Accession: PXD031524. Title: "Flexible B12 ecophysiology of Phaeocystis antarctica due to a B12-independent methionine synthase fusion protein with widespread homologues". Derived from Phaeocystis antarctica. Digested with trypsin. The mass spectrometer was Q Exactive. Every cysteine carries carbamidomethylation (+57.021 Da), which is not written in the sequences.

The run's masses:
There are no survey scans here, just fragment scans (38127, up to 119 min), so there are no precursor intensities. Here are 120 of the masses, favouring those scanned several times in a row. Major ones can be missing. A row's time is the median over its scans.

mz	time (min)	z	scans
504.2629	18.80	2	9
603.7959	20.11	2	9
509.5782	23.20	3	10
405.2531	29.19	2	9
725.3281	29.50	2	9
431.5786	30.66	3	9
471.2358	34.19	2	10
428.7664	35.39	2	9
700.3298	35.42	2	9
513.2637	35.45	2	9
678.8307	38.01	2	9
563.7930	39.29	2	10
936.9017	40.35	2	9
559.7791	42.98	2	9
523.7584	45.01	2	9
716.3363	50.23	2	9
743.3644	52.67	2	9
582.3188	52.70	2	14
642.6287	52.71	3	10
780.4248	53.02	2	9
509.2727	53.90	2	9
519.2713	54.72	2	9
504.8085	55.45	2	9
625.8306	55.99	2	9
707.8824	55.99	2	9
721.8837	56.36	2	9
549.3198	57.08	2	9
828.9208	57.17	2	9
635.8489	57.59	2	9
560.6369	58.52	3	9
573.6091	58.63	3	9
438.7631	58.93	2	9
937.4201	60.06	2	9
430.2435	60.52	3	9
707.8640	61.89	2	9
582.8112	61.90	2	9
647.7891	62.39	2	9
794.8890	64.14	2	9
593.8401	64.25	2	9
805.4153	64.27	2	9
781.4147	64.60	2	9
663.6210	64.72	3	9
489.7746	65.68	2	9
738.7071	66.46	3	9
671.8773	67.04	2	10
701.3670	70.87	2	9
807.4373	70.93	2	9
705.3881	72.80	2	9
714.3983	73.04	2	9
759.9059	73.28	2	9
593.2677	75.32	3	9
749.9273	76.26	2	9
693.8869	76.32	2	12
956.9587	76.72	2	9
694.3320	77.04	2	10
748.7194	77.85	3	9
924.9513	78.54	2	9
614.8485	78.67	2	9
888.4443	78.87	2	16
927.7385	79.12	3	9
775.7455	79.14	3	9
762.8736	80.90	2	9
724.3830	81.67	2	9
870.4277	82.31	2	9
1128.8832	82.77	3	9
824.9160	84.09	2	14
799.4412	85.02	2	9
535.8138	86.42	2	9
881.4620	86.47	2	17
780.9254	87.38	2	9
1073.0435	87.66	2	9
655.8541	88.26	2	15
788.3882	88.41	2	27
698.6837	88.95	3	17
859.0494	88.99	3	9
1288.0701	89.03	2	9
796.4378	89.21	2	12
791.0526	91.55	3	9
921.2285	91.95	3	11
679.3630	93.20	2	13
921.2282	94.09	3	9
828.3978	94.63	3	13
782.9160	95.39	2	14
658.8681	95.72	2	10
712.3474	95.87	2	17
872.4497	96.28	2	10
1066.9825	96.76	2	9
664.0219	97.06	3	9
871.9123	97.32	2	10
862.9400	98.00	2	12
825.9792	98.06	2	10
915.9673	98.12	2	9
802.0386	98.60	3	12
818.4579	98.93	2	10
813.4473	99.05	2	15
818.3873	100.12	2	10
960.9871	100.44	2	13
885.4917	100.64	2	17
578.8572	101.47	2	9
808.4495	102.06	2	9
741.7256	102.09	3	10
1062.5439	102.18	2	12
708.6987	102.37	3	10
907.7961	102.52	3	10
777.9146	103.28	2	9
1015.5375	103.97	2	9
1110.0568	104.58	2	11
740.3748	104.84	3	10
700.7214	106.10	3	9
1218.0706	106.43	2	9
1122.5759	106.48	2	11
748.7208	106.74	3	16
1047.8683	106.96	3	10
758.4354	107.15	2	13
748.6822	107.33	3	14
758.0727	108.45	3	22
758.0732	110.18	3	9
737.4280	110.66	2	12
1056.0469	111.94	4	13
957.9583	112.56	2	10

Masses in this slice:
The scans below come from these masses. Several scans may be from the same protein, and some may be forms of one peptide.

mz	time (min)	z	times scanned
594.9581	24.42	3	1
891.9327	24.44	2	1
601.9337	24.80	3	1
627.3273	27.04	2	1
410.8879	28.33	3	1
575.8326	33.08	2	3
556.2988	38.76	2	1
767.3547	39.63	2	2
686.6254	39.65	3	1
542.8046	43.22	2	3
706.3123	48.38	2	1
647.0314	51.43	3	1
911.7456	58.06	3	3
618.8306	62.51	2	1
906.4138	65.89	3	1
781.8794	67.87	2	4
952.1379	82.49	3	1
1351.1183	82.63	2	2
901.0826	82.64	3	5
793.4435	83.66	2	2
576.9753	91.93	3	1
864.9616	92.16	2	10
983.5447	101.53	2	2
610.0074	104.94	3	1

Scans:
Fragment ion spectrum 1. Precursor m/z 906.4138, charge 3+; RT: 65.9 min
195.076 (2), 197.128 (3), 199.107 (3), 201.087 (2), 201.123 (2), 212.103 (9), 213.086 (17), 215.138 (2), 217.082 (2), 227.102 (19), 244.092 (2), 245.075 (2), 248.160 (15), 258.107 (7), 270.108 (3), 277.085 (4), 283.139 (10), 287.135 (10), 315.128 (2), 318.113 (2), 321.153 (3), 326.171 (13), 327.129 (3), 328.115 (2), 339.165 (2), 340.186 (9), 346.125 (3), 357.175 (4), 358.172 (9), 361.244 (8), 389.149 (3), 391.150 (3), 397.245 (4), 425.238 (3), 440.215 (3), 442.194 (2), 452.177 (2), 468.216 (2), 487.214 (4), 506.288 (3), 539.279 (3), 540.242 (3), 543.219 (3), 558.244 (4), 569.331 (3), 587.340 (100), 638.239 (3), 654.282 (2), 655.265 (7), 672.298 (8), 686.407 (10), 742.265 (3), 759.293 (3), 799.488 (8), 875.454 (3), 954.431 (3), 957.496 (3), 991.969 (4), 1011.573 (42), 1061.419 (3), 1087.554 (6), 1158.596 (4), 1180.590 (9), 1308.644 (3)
What it could be:
1. TANAEANPNAMETDEM[+15.9949]PDLVPEITK (85%)
2. TANAEANPNAM[+15.9949]ETDEMPDLVPEITK (15%)
The fragments leave the site open.
Peaks accounted for (first sequence):
248.160 → y2 +TK
361.244 → y3 +I
587.340 → y5 +PE
686.407 → y6 +V
799.488 → y7 +L
1011.573 → y9 +PD
506.288 → y9++
1158.596 → y10 +M[+15.9949]
287.135 → b3 +TAN
358.172 → b4 +A
487.214 → b5 +E
558.244 → b6 +A
672.298 → b7 +N
954.431 → b10 +PNA
569.331 → y5-H2O
270.108 → b3-NH3
540.242 → b6-H2O
654.282 → b7-H2O
655.265 → b7-NH3
197.128 → internal-VP
199.107 → internal-PE-CO
201.087 → internal-AE
212.103 → internal-NP
213.086 → internal-PD
215.138 → internal-IT
217.082 → internal-TD
227.102 → internal-PE
245.075 → internal-DE
277.085 → internal-EM[+15.9949]
283.139 → internal-ANP
315.128 → internal-NAE
326.171 → internal-PDL
328.115 → internal-ETD-H2O
340.186 → internal-PEI
346.125 → internal-ETD
425.238 → internal-PDLV
543.219 → internal-PNAME

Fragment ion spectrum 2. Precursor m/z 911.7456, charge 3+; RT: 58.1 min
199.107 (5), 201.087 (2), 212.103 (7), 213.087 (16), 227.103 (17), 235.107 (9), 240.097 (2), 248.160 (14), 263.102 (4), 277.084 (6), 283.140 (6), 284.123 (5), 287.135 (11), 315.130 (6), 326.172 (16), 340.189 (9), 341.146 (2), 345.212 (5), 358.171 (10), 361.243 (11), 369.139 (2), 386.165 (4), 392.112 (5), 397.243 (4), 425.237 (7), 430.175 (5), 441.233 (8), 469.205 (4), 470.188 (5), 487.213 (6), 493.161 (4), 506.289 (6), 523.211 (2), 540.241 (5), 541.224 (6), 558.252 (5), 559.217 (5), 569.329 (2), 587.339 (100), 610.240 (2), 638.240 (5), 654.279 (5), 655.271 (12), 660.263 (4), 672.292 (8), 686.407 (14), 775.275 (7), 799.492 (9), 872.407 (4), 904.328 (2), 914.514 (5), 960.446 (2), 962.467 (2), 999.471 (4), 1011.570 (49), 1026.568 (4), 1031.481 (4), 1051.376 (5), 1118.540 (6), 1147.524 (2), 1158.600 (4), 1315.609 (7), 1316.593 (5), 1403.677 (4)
Against scan 1, this peptide measures about 16.00 Da heavier. Shared peaks include scan 1's y2, y3, y5, y6, y7, y9, y9++ and y10.
What it could be:
1. TANAEANPNAM[+15.9949]ETDEM[+15.9949]PDLVPEITK (99%)
Peaks accounted for:
248.160 → y2 +TK
361.243 → y3 +I
587.339 → y5 +PE
686.407 → y6 +V
799.492 → y7 +L
914.514 → y8 +D
1011.570 → y9 +P
506.289 → y9++
1158.600 → y10 +M[+15.9949]
1031.481 → y18++
1316.593 → y24++
287.135 → b3 +TAN
358.171 → b4 +A
487.213 → b5 +E
558.252 → b6 +A
672.292 → b7 +N
569.329 → y5-H2O
999.471 → y18-CH4SO++
341.146 → b4-NH3
469.205 → b5-H2O
470.188 → b5-NH3
540.241 → b6-H2O
541.224 → b6-NH3
654.279 → b7-H2O
655.271 → b7-NH3
199.107 → internal-PE-CO
201.087 → internal-AE
212.103 → internal-NP
213.087 → internal-PD
227.103 → internal-PE
277.084 → internal-M[+15.9949]E
283.140 → internal-ANP
315.130 → internal-NAE
326.172 → internal-PDL
386.165 → internal-ANAE
392.112 → internal-DEM[+15.9949]
425.237 → internal-PDLV
430.175 → internal-PNAM[+15.9949]
441.233 → internal-PEIT
493.161 → internal-M[+15.9949]ETD
559.217 → internal-PNAM[+15.9949]E
660.263 → internal-PNAM[+15.9949]ET

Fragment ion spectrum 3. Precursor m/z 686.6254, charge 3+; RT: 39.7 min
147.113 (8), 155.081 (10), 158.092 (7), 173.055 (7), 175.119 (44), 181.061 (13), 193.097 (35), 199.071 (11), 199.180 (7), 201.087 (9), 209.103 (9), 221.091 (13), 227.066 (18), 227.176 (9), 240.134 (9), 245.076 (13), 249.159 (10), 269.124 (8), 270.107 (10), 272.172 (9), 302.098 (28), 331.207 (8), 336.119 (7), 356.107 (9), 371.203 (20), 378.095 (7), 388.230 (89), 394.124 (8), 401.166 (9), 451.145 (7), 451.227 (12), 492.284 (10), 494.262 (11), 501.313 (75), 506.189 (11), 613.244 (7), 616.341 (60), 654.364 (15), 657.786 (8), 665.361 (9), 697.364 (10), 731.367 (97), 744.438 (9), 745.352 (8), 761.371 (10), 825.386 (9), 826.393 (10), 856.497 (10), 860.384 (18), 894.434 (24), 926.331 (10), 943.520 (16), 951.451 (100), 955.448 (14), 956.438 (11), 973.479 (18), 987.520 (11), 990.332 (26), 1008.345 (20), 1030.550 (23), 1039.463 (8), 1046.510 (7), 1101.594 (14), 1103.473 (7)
What it could be:
1. EDEEKM[+15.9949]DDVGYDDIGGVR (99%)
Peaks accounted for:
175.119 → y1 +R
331.207 → y3 +GV
388.230 → y4 +G
501.313 → y5 +I
616.341 → y6 +D
731.367 → y7 +D
894.434 → y8 +Y
951.451 → y9 +G
245.076 → b2 +ED
1008.345 → b8
158.092 → y1-NH3
371.203 → y4-NH3
227.066 → b2-H2O
356.107 → b3-H2O
613.244 → b5-H2O
990.332 → b8-H2O
193.097 → internal-GY-CO
221.091 → internal-GY
336.119 → internal-GYD
378.095 → internal-M[+15.9949]DD
394.124 → internal-YDD
401.166 → internal-DDIG
451.145 → internal-GYDD
506.189 → internal-KM[+15.9949]DD

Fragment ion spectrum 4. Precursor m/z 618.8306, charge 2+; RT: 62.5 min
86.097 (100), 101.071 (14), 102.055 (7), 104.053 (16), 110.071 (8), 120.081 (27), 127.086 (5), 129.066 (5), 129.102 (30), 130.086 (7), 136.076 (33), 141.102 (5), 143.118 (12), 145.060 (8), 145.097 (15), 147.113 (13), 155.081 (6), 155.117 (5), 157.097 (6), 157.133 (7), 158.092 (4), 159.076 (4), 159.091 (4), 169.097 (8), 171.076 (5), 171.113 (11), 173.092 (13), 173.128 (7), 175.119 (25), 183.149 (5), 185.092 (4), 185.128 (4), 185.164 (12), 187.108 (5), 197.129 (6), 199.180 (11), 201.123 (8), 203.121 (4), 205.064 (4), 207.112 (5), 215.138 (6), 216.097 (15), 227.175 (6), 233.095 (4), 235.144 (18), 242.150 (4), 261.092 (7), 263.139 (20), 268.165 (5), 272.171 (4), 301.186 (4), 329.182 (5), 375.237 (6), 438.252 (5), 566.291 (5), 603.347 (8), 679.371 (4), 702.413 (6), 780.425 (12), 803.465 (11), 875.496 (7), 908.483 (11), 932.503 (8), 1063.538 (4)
What it could be:
1. SGAIQTILYDR (99%)
Peaks accounted for:
175.119 → y1 +R
566.291 → y4 +LYD
679.371 → y5 +I
780.425 → y6 +T
908.483 → y7 +Q
145.060 → b2 +SG
216.097 → b3 +A
329.182 → b4 +I
158.092 → y1-NH3
301.186 → a4
242.150 → internal-GAI
86.097 → imm L/I
101.071 → imm Q
136.076 → imm Y

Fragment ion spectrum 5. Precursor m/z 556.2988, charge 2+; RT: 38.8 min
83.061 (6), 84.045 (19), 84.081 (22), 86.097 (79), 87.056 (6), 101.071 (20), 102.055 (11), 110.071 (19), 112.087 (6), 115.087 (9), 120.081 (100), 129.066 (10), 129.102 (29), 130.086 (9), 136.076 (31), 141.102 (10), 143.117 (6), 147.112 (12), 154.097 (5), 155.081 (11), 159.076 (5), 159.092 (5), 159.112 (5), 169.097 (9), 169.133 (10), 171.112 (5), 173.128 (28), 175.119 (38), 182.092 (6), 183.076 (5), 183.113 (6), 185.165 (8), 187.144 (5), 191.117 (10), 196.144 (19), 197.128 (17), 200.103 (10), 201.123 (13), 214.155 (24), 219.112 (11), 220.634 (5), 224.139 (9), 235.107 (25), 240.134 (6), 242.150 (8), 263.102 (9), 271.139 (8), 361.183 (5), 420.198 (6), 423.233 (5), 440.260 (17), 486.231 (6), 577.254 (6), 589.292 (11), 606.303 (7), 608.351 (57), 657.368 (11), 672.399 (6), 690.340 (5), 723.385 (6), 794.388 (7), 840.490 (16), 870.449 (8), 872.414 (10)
What it could be:
1. QIFDPAPPAR (99%)
Peaks accounted for:
175.119 → y1 +R
440.260 → y4 +PPA
608.351 → y6 +PA
723.385 → y7 +D
870.449 → y8 +F
242.150 → b2 +QI
423.233 → y4-NH3
224.139 → b2-H2O
486.231 → b4-H2O
101.071 → a1
214.155 → a2
141.102 → internal-PA-CO
169.097 → internal-PA
235.107 → internal-FD-CO
263.102 → internal-FD
84.045 → imm Q-NH3
86.097 → imm L/I
112.087 → imm R-NH3
120.081 → imm F

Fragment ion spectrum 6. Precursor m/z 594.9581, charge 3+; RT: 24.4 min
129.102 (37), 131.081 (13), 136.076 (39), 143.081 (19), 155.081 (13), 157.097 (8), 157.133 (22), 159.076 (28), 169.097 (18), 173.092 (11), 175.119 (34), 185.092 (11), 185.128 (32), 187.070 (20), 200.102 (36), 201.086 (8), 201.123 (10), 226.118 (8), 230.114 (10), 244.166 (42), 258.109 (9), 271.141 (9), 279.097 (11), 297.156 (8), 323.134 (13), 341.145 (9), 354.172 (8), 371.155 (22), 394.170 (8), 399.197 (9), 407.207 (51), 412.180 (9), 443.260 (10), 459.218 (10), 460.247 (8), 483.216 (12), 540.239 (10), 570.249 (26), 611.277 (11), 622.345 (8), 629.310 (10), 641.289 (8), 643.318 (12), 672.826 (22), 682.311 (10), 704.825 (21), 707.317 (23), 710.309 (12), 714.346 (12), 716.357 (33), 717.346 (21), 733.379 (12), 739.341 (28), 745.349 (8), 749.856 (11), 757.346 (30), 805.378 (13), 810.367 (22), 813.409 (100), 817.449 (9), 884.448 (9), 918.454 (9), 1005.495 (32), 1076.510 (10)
What it could be:
1. EGATAAGAAGAAAPSADAQPK (90%)
Peaks accounted for:
244.166 → y2 +PK
443.260 → y4 +AQ
716.357 → y7 +SAD
813.409 → y8 +P
407.207 → y8++
884.448 → y9 +A
187.070 → b2 +EG
258.109 → b3 +A
757.346 → b10
129.102 → y1-H2O
341.145 → b4-H2O
412.180 → b5-H2O
483.216 → b6-H2O
540.239 → b7-H2O
611.277 → b8-H2O
682.311 → b9-H2O
739.341 → b10-H2O
810.367 → b11-H2O
159.076 → a2
230.114 → a3
200.102 → internal-AAG
271.141 → internal-AAGA
297.156 → internal-AQP
371.155 → internal-PSAD
570.249 → internal-PSADAQ

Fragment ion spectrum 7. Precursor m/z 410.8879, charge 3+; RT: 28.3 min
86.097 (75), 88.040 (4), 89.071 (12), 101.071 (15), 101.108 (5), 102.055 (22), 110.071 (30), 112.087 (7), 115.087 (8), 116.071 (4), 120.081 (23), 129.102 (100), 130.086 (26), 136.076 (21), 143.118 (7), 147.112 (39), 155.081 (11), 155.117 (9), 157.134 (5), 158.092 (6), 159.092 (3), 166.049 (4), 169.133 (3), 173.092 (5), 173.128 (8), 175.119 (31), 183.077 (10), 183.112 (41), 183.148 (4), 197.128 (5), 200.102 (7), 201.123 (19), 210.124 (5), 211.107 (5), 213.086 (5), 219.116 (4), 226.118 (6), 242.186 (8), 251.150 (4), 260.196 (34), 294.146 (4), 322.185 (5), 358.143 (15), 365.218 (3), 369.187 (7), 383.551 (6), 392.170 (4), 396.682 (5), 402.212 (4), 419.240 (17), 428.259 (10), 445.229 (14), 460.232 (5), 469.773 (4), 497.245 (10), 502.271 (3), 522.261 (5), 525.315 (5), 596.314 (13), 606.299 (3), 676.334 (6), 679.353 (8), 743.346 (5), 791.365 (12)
What it could be:
1. EVM[+15.9949]VQRPDLK (90%)
Peaks accounted for:
147.112 → y1 +K
260.196 → y2 +L
428.259 → y7++
129.102 → y1-H2O
130.086 → y1-NH3
242.186 → y2-H2O
211.107 → b2-H2O
358.143 → b3-H2O
102.055 → a1
201.123 → a2
369.187 → internal-RPD
497.245 → internal-QRPD
86.097 → imm L/I
88.040 → imm D
101.071 → imm Q
101.108 → imm K
112.087 → imm R-NH3

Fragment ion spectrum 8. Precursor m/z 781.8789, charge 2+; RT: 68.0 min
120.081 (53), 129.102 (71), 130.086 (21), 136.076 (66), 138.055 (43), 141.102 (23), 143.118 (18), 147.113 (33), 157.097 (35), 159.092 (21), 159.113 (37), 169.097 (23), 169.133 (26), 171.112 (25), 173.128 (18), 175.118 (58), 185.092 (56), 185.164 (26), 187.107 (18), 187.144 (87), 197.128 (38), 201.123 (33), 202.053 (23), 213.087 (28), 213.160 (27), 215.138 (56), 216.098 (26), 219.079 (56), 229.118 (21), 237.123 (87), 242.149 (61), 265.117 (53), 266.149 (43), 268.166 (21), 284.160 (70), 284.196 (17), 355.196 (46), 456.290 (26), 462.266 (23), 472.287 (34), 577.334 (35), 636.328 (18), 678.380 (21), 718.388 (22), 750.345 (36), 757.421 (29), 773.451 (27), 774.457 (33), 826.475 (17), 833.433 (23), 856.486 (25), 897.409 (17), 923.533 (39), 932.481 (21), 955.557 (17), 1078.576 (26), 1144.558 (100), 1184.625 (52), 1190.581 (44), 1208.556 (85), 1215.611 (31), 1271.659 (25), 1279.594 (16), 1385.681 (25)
What it could be:
1. SPVAPDVDLEFM[+15.9949]AR (90%)
Peaks accounted for:
175.118 → y1 +R
897.409 → y7
1208.556 → y10 +PDV
1279.594 → y11 +A
185.092 → b2 +SP
284.160 → b3 +V
355.196 → b4 +A
718.388 → y6-CH4SO
932.481 → y8-CH4SO
1144.558 → y10-CH4SO
266.149 → b3-H2O
157.097 → a2
268.166 → internal-PVA
120.081 → imm F

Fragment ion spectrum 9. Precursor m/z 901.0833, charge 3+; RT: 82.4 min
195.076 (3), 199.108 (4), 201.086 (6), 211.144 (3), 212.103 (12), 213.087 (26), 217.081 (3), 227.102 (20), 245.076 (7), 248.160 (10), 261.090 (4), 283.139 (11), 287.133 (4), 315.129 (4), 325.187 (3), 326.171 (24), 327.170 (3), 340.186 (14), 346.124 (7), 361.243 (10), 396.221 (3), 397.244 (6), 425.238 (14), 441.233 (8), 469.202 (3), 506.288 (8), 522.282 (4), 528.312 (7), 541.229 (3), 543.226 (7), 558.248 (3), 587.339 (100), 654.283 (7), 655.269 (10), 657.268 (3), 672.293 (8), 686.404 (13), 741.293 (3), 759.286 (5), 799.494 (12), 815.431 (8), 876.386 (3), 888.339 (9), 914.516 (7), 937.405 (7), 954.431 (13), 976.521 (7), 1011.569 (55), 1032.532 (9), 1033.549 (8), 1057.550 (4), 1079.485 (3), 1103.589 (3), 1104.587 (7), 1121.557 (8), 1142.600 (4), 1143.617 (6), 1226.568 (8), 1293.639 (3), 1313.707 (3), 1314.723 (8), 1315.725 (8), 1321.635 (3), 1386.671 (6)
Compared with scan 1, this peptide measures about 15.99 Da lighter. Shared peaks include scan 1's b10, y2, y3, y5, y6, y7, y9 and y9++. Shifted by that mass: scan 1's y10 to 1142.600.
What it could be:
1. TANAEANPNAMETDEMPDLVPEITK (99%)
Peaks accounted for:
248.160 → y2 +TK
361.243 → y3 +I
587.339 → y5 +PE
686.404 → y6 +V
799.494 → y7 +L
914.516 → y8 +D
1011.569 → y9 +P
506.288 → y9++
1142.600 → y10 +M
1386.671 → y12 +DE
287.133 → b3 +TAN
558.248 → b6 +AEA
672.293 → b7 +N
954.431 → b10 +PNA
469.202 → b5-H2O
541.229 → b6-NH3
654.283 → b7-H2O
655.269 → b7-NH3
937.405 → b10-NH3
199.108 → internal-PE-CO
201.086 → internal-AE
212.103 → internal-NP
213.087 → internal-PD
217.081 → internal-TD
227.102 → internal-PE
245.076 → internal-DE
261.090 → internal-ME
283.139 → internal-ANP
315.129 → internal-NAE
326.171 → internal-PDL
340.186 → internal-PEI
346.124 → internal-ETD
425.238 → internal-PDLV
441.233 → internal-PEIT

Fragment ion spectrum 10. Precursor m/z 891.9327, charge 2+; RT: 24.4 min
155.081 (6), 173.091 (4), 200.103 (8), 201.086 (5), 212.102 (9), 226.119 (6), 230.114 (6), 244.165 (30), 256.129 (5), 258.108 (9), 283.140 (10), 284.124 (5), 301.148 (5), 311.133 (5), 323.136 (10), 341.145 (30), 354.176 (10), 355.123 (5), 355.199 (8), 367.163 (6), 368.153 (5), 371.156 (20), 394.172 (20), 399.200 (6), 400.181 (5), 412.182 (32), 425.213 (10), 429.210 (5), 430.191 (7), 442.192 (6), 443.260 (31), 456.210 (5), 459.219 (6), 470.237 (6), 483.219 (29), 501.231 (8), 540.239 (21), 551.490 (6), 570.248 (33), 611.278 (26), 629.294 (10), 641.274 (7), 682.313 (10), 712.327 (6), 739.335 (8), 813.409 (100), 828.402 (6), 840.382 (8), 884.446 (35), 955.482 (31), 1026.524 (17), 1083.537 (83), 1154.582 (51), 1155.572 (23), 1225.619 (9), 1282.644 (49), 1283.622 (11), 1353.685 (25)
Same neutral mass as scan 6, at another charge and at about the same time. Shared peaks include that scan's b3, y2, y4, y8 and y9.
What it could be:
1. EGATAAGAAGAAAPSADAQPK (99%)
Peaks accounted for:
244.165 → y2 +PK
443.260 → y4 +AQ
813.409 → y8
884.446 → y9 +A
955.482 → y10 +A
1026.524 → y11 +A
1083.537 → y12 +G
1154.582 → y13 +A
1225.619 → y14 +A
1282.644 → y15 +G
1353.685 → y16 +A
258.108 → b3 +EGA
430.191 → b5 +TA
501.231 → b6 +A
629.294 → b8 +GA
355.199 → y3-NH3
341.145 → b4-H2O
412.182 → b5-H2O
483.219 → b6-H2O
540.239 → b7-H2O
611.278 → b8-H2O
682.313 → b9-H2O
739.335 → b10-H2O
230.114 → a3
155.081 → internal-AT-H2O
173.091 → internal-AT
200.103 → internal-AQ
226.119 → internal-QP
256.129 → internal-APS
301.148 → internal-GATA
371.156 → internal-PSAD
442.192 → internal-PSADA
570.248 → internal-PSADAQ

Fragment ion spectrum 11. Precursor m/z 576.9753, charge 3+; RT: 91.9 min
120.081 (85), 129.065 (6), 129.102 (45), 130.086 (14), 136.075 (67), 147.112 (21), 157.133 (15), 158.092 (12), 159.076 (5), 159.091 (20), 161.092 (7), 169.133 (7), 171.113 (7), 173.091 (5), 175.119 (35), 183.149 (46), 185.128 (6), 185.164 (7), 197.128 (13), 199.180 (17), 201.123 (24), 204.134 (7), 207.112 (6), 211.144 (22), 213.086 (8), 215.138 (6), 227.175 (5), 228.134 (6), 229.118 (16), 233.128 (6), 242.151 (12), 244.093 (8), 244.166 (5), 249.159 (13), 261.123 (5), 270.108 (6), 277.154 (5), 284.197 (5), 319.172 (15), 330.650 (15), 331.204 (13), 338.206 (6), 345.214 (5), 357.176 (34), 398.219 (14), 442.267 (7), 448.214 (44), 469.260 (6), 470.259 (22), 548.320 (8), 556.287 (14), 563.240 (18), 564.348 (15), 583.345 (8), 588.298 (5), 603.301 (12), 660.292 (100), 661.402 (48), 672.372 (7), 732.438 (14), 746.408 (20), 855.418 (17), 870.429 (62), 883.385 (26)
What it could be:
1. LDQLIYIPLPDEGSR (99%)
Peaks accounted for:
175.119 → y1 +R
319.172 → y3 +GS
448.214 → y4 +E
563.240 → y5 +D
660.292 → y6 +P
330.650 → y6++
870.429 → y8 +PL
229.118 → b2 +LD
357.176 → b3 +Q
470.259 → b4 +L
583.345 → b5 +I
746.408 → b6 +Y
158.092 → y1-NH3
201.123 → a2
442.267 → a4
183.149 → internal-IP-CO
199.180 → internal-LI-CO
211.144 → internal-IP
213.086 → internal-PD
227.175 → internal-LI
242.151 → internal-QL
244.093 → internal-DQ
249.159 → internal-IY-CO
277.154 → internal-IY
136.075 → imm Y

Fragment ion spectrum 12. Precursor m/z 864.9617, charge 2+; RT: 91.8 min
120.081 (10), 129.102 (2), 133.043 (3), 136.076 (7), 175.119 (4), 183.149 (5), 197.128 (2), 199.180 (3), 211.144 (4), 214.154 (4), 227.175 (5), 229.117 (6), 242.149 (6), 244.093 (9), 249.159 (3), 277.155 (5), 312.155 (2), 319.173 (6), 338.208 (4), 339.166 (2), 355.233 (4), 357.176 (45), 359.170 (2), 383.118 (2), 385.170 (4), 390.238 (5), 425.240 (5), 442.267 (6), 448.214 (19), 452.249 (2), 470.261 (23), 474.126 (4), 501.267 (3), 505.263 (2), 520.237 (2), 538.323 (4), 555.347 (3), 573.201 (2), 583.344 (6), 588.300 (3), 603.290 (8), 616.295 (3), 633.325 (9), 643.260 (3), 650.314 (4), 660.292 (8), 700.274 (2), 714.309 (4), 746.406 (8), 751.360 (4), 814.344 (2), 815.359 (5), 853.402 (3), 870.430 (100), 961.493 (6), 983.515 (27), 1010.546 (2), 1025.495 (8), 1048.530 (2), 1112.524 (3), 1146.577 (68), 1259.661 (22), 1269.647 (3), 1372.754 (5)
The same neutral mass as scan 11, in a different charge state and at about the same time. Recurring here: scan 11's b4, b5, b6, y1, y3, y4, y6 and y8.
What it could be:
1. LDQLIYIPLPDEGSR (99%)
Peaks accounted for:
175.119 → y1 +R
319.173 → y3 +GS
448.214 → y4 +E
660.292 → y6 +PD
870.430 → y8 +PL
983.515 → y9 +I
1146.577 → y10 +Y
1259.661 → y11 +I
1372.754 → y12 +L
229.117 → b2 +LD
357.176 → b3 +Q
470.261 → b4 +L
583.344 → b5 +I
746.406 → b6 +Y
853.402 → y8-NH3
339.166 → b3-H2O
452.249 → b4-H2O
442.267 → a4
555.347 → a5
183.149 → internal-IP-CO
199.180 → internal-LI-CO
211.144 → internal-IP
214.154 → internal-QL-CO
227.175 → internal-LI
242.149 → internal-QL
244.093 → internal-DQ
249.159 → internal-IY-CO
277.155 → internal-IY
355.233 → internal-QLI
390.238 → internal-LIY
136.076 → imm Y
Likely also present: QSCDVQLLCNGGFSPLTGFM[+15.9949]SEK/3 at m/z 864.39, with y6 714.309, y7 815.359, y9 1025.495, y10 1112.524

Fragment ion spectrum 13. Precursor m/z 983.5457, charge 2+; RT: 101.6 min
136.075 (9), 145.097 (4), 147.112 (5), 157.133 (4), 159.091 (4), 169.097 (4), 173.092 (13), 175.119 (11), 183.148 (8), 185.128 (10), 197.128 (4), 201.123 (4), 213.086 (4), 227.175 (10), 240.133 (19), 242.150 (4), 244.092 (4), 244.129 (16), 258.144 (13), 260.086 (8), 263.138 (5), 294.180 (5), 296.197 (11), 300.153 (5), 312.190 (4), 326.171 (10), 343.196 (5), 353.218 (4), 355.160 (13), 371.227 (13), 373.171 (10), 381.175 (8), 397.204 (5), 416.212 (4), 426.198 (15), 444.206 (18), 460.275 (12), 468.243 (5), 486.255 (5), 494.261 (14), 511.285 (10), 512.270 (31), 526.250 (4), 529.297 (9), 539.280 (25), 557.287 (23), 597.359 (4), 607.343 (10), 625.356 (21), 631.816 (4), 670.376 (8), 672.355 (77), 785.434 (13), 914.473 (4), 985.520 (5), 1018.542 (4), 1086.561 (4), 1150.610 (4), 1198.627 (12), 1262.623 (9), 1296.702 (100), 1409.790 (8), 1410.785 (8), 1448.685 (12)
What it could be:
1. LADGSLIPLTAEIPDLAEK (99%)
Peaks accounted for:
147.112 → y1 +K
460.275 → y4 +LAE
672.355 → y6 +PD
785.434 → y7 +I
914.473 → y8 +E
985.520 → y9 +A
1086.561 → y10 +T
1296.702 → y12 +PL
1409.790 → y13 +I
185.128 → b2 +LA
300.153 → b3 +D
444.206 → b5 +GS
557.287 → b6 +L
670.376 → b7 +I
258.144 → y2-H2O
426.198 → b5-H2O
539.280 → b6-H2O
157.133 → a2
416.212 → a5
529.297 → a6
145.097 → internal-TA-CO
173.092 → internal-TA
201.123 → internal-SL
213.086 → internal-PD
227.175 → internal-LI
244.092 → internal-ADG
260.086 → internal-DGS
294.180 → internal-PLT-H2O
312.190 → internal-PLT
326.171 → internal-IPD
371.227 → internal-GSLI
373.171 → internal-DGSL
397.204 → internal-PDLA
512.270 → internal-PLTAE
526.250 → internal-PDLAE
625.356 → internal-PLTAEI
1410.785 → y13 M+1

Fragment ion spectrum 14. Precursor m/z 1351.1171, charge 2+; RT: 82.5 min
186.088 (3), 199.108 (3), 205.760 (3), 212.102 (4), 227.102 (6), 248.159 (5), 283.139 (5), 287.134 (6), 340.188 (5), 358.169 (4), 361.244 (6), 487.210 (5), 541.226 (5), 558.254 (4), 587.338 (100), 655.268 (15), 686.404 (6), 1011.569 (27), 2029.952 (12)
The same neutral mass as scan 9, at another charge and at about the same time. The peaks in common include scan 9's b3, b6, y2, y3, y5, y6 and y9.
What it could be:
1. TANAEANPNAMETDEMPDLVPEITK (90%)
Peaks accounted for:
248.159 → y2 +TK
361.244 → y3 +I
587.338 → y5 +PE
686.404 → y6 +V
1011.569 → y9 +PDL
2029.952 → y18
287.134 → b3 +TAN
358.169 → b4 +A
487.210 → b5 +E
558.254 → b6 +A
541.226 → b6-NH3
655.268 → b7-NH3
186.088 → internal-AN
199.108 → internal-PE-CO
212.102 → internal-NP
227.102 → internal-PE
283.139 → internal-ANP
340.188 → internal-PEI

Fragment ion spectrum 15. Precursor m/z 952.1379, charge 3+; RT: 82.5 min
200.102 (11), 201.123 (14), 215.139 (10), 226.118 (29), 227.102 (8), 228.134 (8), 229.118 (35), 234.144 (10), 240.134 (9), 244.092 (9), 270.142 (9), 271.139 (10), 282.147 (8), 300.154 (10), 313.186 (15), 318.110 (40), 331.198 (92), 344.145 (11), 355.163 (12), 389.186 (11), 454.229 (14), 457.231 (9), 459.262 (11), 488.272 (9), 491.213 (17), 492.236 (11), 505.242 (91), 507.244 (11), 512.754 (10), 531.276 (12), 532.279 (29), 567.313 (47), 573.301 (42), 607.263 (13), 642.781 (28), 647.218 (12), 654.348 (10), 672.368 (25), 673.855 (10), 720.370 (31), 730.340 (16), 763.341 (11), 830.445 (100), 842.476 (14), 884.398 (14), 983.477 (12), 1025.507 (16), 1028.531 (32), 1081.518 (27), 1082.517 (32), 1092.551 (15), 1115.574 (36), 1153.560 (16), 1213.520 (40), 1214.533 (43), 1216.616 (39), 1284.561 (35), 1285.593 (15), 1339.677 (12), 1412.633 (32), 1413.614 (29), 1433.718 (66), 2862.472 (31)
What it could be:
1. LPQEVSDDVDDAQLLTSGEGIVNGAPSK (98%)
Peaks accounted for:
234.144 → y2 +SK
331.198 → y3 +P
459.262 → y5 +GA
573.301 → y6 +N
672.368 → y7 +V
842.476 → y9 +GI
1028.531 → y11 +GE
1115.574 → y12 +S
1216.616 → y13 +T
567.313 → b5
654.348 → b6 +S
884.398 → b8 +DD
983.477 → b9 +V
1213.520 → b11 +DD
1284.561 → b12 +A
1412.633 → b13 +Q
313.186 → y3-H2O
226.118 → internal-GAP
244.092 → internal-GEG
271.139 → internal-VNG
282.147 → internal-EGI-H2O
300.154 → internal-EGI
355.163 → internal-PQE
454.229 → internal-PQEV
1214.533 → b11 M+1

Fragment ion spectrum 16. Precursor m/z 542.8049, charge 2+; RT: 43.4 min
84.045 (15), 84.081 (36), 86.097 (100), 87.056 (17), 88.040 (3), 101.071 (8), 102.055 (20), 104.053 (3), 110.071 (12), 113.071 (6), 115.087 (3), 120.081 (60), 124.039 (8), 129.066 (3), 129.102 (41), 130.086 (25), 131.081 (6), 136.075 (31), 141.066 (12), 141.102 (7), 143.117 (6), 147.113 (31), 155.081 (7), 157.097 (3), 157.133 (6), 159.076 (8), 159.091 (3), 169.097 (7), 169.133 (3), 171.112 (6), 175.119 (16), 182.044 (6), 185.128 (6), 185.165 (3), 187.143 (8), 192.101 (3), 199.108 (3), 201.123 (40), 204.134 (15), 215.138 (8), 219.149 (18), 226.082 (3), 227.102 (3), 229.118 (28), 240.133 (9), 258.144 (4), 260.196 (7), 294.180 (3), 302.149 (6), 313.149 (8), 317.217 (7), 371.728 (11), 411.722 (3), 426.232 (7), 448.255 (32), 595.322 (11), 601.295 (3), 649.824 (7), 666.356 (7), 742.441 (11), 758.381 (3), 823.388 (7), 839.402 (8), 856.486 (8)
What it could be:
1. VENPTNILGK (98%)
Peaks accounted for:
147.113 → y1 +K
204.134 → y2 +G
317.217 → y3 +L
742.441 → y7
371.728 → y7++
856.486 → y8 +N
229.118 → b2 +VE
129.102 → y1-H2O
130.086 → y1-NH3
201.123 → a2
313.149 → internal-NPT
426.232 → internal-PTNI
84.045 → imm E-H2O
84.081 → imm K-NH3
86.097 → imm L/I
87.056 → imm N
102.055 → imm E

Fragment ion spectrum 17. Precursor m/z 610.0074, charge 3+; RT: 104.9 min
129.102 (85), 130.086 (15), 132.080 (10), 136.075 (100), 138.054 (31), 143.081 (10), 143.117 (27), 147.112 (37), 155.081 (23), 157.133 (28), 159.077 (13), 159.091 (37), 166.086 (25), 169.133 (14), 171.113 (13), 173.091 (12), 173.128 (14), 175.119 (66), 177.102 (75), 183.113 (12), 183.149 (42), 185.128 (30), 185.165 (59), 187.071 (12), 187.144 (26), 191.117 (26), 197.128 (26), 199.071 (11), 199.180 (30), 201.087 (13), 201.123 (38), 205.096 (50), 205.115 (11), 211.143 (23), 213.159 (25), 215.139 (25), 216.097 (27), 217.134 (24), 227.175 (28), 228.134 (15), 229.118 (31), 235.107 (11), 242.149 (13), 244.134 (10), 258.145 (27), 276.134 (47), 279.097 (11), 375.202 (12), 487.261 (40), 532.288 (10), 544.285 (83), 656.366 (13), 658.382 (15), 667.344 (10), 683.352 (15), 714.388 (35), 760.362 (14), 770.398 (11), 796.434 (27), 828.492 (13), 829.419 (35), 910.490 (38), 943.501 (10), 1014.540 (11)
What it could be:
1. IVSQLLTLMDGLGPQSR (90%)
Peaks accounted for:
175.119 → y1 +R
487.261 → y4 +PQS
244.134 → y4++
544.285 → y5 +G
714.388 → y7 +GL
829.419 → y8 +D
213.159 → b2 +IV
185.165 → a2
228.134 → internal-GLG

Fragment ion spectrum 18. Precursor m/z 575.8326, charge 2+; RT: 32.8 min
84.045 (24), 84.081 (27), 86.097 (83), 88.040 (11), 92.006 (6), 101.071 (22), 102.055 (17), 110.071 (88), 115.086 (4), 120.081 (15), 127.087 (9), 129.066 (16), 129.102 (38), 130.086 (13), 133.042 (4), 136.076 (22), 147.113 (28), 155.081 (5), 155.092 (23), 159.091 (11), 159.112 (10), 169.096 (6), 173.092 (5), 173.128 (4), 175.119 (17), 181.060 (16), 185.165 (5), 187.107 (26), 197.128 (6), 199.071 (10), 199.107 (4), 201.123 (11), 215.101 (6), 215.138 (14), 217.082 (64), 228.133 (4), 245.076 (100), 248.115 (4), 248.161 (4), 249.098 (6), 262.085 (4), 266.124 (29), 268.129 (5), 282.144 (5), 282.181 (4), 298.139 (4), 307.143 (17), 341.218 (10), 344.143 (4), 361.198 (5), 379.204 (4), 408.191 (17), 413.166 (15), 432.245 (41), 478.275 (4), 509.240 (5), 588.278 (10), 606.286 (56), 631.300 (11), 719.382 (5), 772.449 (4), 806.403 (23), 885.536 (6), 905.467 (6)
What it could be:
1. HQIVQIPSTK (99%)
Peaks accounted for:
147.113 → y1 +K
248.161 → y2 +T
432.245 → y4 +PS
772.449 → y7 +VQI
885.536 → y8 +I
266.124 → b2 +HQ
379.204 → b3 +I
478.275 → b4 +V
129.102 → y1-H2O
130.086 → y1-NH3
248.115 → b2-H2O
249.098 → b2-NH3
361.198 → b3-H2O
341.218 → internal-QIV
84.045 → imm Q-NH3
84.081 → imm K-NH3
86.097 → imm L/I
101.071 → imm Q
110.071 → imm H

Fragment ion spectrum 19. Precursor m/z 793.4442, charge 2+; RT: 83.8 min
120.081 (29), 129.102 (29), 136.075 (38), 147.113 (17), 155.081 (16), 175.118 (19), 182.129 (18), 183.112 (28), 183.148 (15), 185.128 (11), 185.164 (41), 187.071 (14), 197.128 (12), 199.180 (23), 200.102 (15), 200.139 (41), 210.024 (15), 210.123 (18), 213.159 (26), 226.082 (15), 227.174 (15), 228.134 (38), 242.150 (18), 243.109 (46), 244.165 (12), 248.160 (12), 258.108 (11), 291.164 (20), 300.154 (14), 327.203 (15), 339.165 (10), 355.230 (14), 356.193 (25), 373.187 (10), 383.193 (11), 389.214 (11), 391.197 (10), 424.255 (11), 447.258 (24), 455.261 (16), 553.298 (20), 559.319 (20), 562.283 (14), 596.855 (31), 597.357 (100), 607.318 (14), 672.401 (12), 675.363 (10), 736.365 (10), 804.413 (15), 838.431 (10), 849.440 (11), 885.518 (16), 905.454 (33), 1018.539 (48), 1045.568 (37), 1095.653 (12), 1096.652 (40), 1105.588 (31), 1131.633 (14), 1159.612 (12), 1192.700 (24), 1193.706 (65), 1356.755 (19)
What it could be:
1. IVNQILTEIDGVGSK (99%)
Peaks accounted for:
147.113 → y1 +K
291.164 → y3 +GS
447.258 → y5 +GV
562.283 → y6 +D
675.363 → y7 +I
804.413 → y8 +E
905.454 → y9 +T
1018.539 → y10 +L
1131.633 → y11 +I
213.159 → b2 +IV
327.203 → b3 +N
455.261 → b4 +Q
129.102 → y1-H2O
185.164 → a2
356.193 → internal-NQI
Likely also present: QVYPPINVLPSLSR/2 at m/z 791.95, with y1 175.118, b2 228.134, b3 391.197, y5 559.319, y6 672.401, y8 885.518, y10 1095.653, y11 1192.700

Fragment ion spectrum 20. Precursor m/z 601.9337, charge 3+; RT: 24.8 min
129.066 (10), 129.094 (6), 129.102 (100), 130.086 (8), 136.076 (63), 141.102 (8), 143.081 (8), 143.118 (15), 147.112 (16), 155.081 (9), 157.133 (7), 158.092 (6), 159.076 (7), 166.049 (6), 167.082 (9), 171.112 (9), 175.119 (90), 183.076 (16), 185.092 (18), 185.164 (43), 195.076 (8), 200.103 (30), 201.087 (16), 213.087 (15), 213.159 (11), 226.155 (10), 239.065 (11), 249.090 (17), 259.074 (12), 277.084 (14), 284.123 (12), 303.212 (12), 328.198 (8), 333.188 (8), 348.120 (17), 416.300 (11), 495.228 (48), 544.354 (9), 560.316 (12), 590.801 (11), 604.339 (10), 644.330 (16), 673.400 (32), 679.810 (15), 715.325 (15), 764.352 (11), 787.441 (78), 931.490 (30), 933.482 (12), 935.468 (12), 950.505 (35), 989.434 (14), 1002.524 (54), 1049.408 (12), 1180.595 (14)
What it could be:
1. M[+15.9949]EAEM[+15.9949]TEYNEQLKR (99%)
Peaks accounted for:
175.119 → y1 +R
303.212 → y2 +K
416.300 → y3 +L
544.354 → y4 +Q
673.400 → y5 +E
787.441 → y6 +N
950.505 → y7 +Y
1180.595 → y9 +TE
590.801 → y9++
764.352 → y12++ +AEM[+15.9949]
277.084 → b2 +M[+15.9949]E
348.120 → b3 +A
158.092 → y1-NH3
328.198 → y5-H2O++
933.482 → y7-NH3
213.087 → b2-CH4SO
259.074 → b2-H2O
284.123 → b3-CH4SO
249.090 → a2
183.076 → internal-EA-H2O
201.087 → internal-EA
136.076 → imm Y

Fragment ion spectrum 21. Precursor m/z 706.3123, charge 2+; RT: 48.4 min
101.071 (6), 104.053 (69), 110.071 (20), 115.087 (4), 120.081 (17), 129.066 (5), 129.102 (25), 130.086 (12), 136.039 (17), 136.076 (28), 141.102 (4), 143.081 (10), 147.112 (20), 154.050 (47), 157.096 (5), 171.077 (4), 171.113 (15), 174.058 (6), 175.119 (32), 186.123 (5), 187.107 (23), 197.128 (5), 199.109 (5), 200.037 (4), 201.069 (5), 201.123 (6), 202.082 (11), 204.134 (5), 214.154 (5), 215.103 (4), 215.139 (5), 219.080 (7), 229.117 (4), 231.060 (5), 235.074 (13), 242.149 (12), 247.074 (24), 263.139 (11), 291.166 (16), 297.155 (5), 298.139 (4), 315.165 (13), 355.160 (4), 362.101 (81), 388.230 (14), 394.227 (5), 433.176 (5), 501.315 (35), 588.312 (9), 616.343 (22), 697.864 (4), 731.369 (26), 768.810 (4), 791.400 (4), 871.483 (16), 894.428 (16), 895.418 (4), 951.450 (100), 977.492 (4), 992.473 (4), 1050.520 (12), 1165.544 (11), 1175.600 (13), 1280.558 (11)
Compared with scan 3, this peptide measures about 646.24 Da lighter. Recurring here: that scan's y1, y4, y5, y6, y7, y8 and y9. Moved by the same mass: scan 3's b8 to 362.101 (b3 here).
What it could be:
1. MDDVGYDDIGGVR (99%)
Peaks accounted for:
175.119 → y1 +R
388.230 → y4 +GGV
501.315 → y5 +I
616.343 → y6 +D
731.369 → y7 +D
894.428 → y8 +Y
951.450 → y9 +G
1050.520 → y10 +V
1165.544 → y11 +D
1280.558 → y12 +D
247.074 → b2 +MD
362.101 → b3 +D
219.080 → a2
129.102 → internal-VG-CO
157.096 → internal-VG
171.113 → internal-IG
187.107 → internal-DV-CO
201.123 → internal-DI-CO
215.103 → internal-DV
229.117 → internal-DI
231.060 → internal-DD
104.053 → imm M
136.076 → imm Y

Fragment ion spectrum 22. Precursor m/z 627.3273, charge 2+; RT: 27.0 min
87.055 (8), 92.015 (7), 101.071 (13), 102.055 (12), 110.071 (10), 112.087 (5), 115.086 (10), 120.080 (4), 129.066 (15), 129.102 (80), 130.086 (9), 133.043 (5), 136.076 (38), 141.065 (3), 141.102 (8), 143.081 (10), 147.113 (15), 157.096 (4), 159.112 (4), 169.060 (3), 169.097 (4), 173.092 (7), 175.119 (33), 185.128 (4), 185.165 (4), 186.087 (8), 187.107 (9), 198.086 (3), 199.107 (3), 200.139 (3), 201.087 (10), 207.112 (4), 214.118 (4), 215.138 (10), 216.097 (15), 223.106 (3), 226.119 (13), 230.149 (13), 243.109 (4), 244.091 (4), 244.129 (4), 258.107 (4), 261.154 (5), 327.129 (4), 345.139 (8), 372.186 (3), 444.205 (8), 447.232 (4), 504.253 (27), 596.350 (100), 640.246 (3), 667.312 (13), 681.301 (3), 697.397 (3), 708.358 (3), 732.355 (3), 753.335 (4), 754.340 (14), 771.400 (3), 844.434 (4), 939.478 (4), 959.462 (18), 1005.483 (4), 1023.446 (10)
What it could be: unknown

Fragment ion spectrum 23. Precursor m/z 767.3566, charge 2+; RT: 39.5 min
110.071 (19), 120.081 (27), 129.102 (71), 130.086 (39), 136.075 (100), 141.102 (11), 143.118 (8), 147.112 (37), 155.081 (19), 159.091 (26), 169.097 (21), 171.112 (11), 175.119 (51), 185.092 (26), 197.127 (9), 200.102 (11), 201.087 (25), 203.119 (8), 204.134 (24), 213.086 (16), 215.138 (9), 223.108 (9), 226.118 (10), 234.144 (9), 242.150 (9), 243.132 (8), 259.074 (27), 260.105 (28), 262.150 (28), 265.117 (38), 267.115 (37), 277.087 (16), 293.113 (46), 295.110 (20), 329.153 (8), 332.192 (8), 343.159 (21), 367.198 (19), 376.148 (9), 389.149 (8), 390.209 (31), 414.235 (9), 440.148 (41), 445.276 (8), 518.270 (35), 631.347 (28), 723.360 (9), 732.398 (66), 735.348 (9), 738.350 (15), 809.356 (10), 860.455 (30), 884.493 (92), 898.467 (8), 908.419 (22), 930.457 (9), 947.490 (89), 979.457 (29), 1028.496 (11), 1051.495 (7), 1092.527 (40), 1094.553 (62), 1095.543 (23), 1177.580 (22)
What it could be:
1. YEM[+15.9949]FSQTLQQSR (99%)
Peaks accounted for:
175.119 → y1 +R
262.150 → y2 +S
390.209 → y3 +Q
518.270 → y4 +Q
631.347 → y5 +L
732.398 → y6 +T
860.455 → y7 +Q
947.490 → y8 +S
1094.553 → y9 +F
293.113 → b2 +YE
440.148 → b3 +M[+15.9949]
930.457 → y8-NH3
376.148 → b3-CH4SO
265.117 → a2
735.348 → parent-CH4SO++
197.127 → internal-TL-H2O
215.138 → internal-TL
242.150 → internal-LQ
259.074 → internal-EM[+15.9949]-H2O
267.115 → internal-M[+15.9949]F-CO
277.087 → internal-EM[+15.9949]
295.110 → internal-M[+15.9949]F
120.081 → imm F
136.075 → imm Y

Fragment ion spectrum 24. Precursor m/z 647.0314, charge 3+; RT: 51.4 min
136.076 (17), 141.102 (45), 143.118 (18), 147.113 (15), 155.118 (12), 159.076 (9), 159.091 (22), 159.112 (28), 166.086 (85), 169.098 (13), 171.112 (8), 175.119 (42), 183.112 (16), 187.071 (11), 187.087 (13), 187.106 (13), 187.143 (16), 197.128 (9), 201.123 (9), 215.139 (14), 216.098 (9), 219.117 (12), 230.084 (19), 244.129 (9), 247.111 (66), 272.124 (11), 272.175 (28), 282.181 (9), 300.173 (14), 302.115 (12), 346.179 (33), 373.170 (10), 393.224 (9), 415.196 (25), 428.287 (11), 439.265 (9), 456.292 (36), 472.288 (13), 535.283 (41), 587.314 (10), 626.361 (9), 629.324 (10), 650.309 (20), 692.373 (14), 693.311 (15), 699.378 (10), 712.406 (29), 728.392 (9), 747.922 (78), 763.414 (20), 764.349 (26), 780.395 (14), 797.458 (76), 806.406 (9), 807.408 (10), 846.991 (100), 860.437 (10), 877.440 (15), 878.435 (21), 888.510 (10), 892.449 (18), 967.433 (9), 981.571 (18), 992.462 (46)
What it could be: unidentified

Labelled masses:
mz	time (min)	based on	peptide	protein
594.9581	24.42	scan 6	EGATAAGAAGAAAPSADAQPK	non-specific serine/threonine protein kinase (A0A7S0F5I5)
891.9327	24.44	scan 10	EGATAAGAAGAAAPSADAQPK	non-specific serine/threonine protein kinase (A0A7S0F5I5)
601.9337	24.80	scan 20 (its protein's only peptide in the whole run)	M[+15.9949]EAEM[+15.9949]TEYNEQLKR	Helicase-associated domain-containing protein (A0A7S0EHD0) (rests on one peptide)
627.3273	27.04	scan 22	unknown	-
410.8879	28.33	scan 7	EVM[+15.9949]VQRPDLK	RNA helicase (A0A7S0EJ64)
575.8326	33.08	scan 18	HQIVQIPSTK	rps8
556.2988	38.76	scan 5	QIFDPAPPAR	RNA helicase (A0A7S0EJ64)
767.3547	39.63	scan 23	YEM[+15.9949]FSQTLQQSR	Vesicle-fusing ATPase (A0A7S0HIX5)
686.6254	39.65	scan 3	EDEEKM[+15.9949]DDVGYDDIGGVR	Vesicle-fusing ATPase (A0A7S0HIX5)
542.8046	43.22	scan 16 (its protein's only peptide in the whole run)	VENPTNILGK	rpoA (rests on one peptide)
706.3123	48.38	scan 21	MDDVGYDDIGGVR	Vesicle-fusing ATPase (A0A7S0HIX5)
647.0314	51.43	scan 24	unknown	-
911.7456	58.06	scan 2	TANAEANPNAM[+15.9949]ETDEM[+15.9949]PDLVPEITK	Vesicle-fusing ATPase (A0A7S0HIX5)
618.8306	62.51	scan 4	SGAIQTILYDR	LamG domain-containing protein (A0A7S0E362)
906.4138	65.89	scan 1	TANAEANPNAMETDEM[+15.9949]PDLVPEITK (site uncertain)	Vesicle-fusing ATPase (A0A7S0HIX5)
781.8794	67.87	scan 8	SPVAPDVDLEFM[+15.9949]AR	Vesicle-fusing ATPase (A0A7S0HIX5)
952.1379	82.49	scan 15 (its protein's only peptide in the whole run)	LPQEVSDDVDDAQLLTSGEGIVNGAPSK	DNA damage-binding protein 1 (A0A7S0DXL6) (rests on one peptide)
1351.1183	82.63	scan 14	TANAEANPNAMETDEMPDLVPEITK	Vesicle-fusing ATPase (A0A7S0HIX5)
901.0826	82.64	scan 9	TANAEANPNAMETDEMPDLVPEITK	Vesicle-fusing ATPase (A0A7S0HIX5)
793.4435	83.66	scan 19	IVNQILTEIDGVGSK	Vesicle-fusing ATPase (A0A7S0HIX5)
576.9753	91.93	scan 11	LDQLIYIPLPDEGSR	Vesicle-fusing ATPase (A0A7S0HIX5)
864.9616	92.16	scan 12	LDQLIYIPLPDEGSR	Vesicle-fusing ATPase (A0A7S0HIX5)
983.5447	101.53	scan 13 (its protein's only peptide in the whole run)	LADGSLIPLTAEIPDLAEK	Uncharacterized protein (A0A7S0DVM9) (rests on one peptide)
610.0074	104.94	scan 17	IVSQLLTLMDGLGPQSR	Vesicle-fusing ATPase (A0A7S0HIX5)

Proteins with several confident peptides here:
- Scans 1, 2, 3, 8, 9, 11, 12, 14, 17, 19, 21 and 23: 8 peptides of Vesicle-fusing ATPase (PANT1444_LOCUS8170, A0A7S0HIX5). These scans cover residues 186-203, 317-333, 592-606, 631-645, 656-669, 706-730 and 752-763 of its 808 residues.
- Scans 5 and 7: 2 peptides of RNA helicase (PANT1444_LOCUS8808, A0A7S0EJ64). These scans cover residues 43-52 and 163-172 of its 209 residues.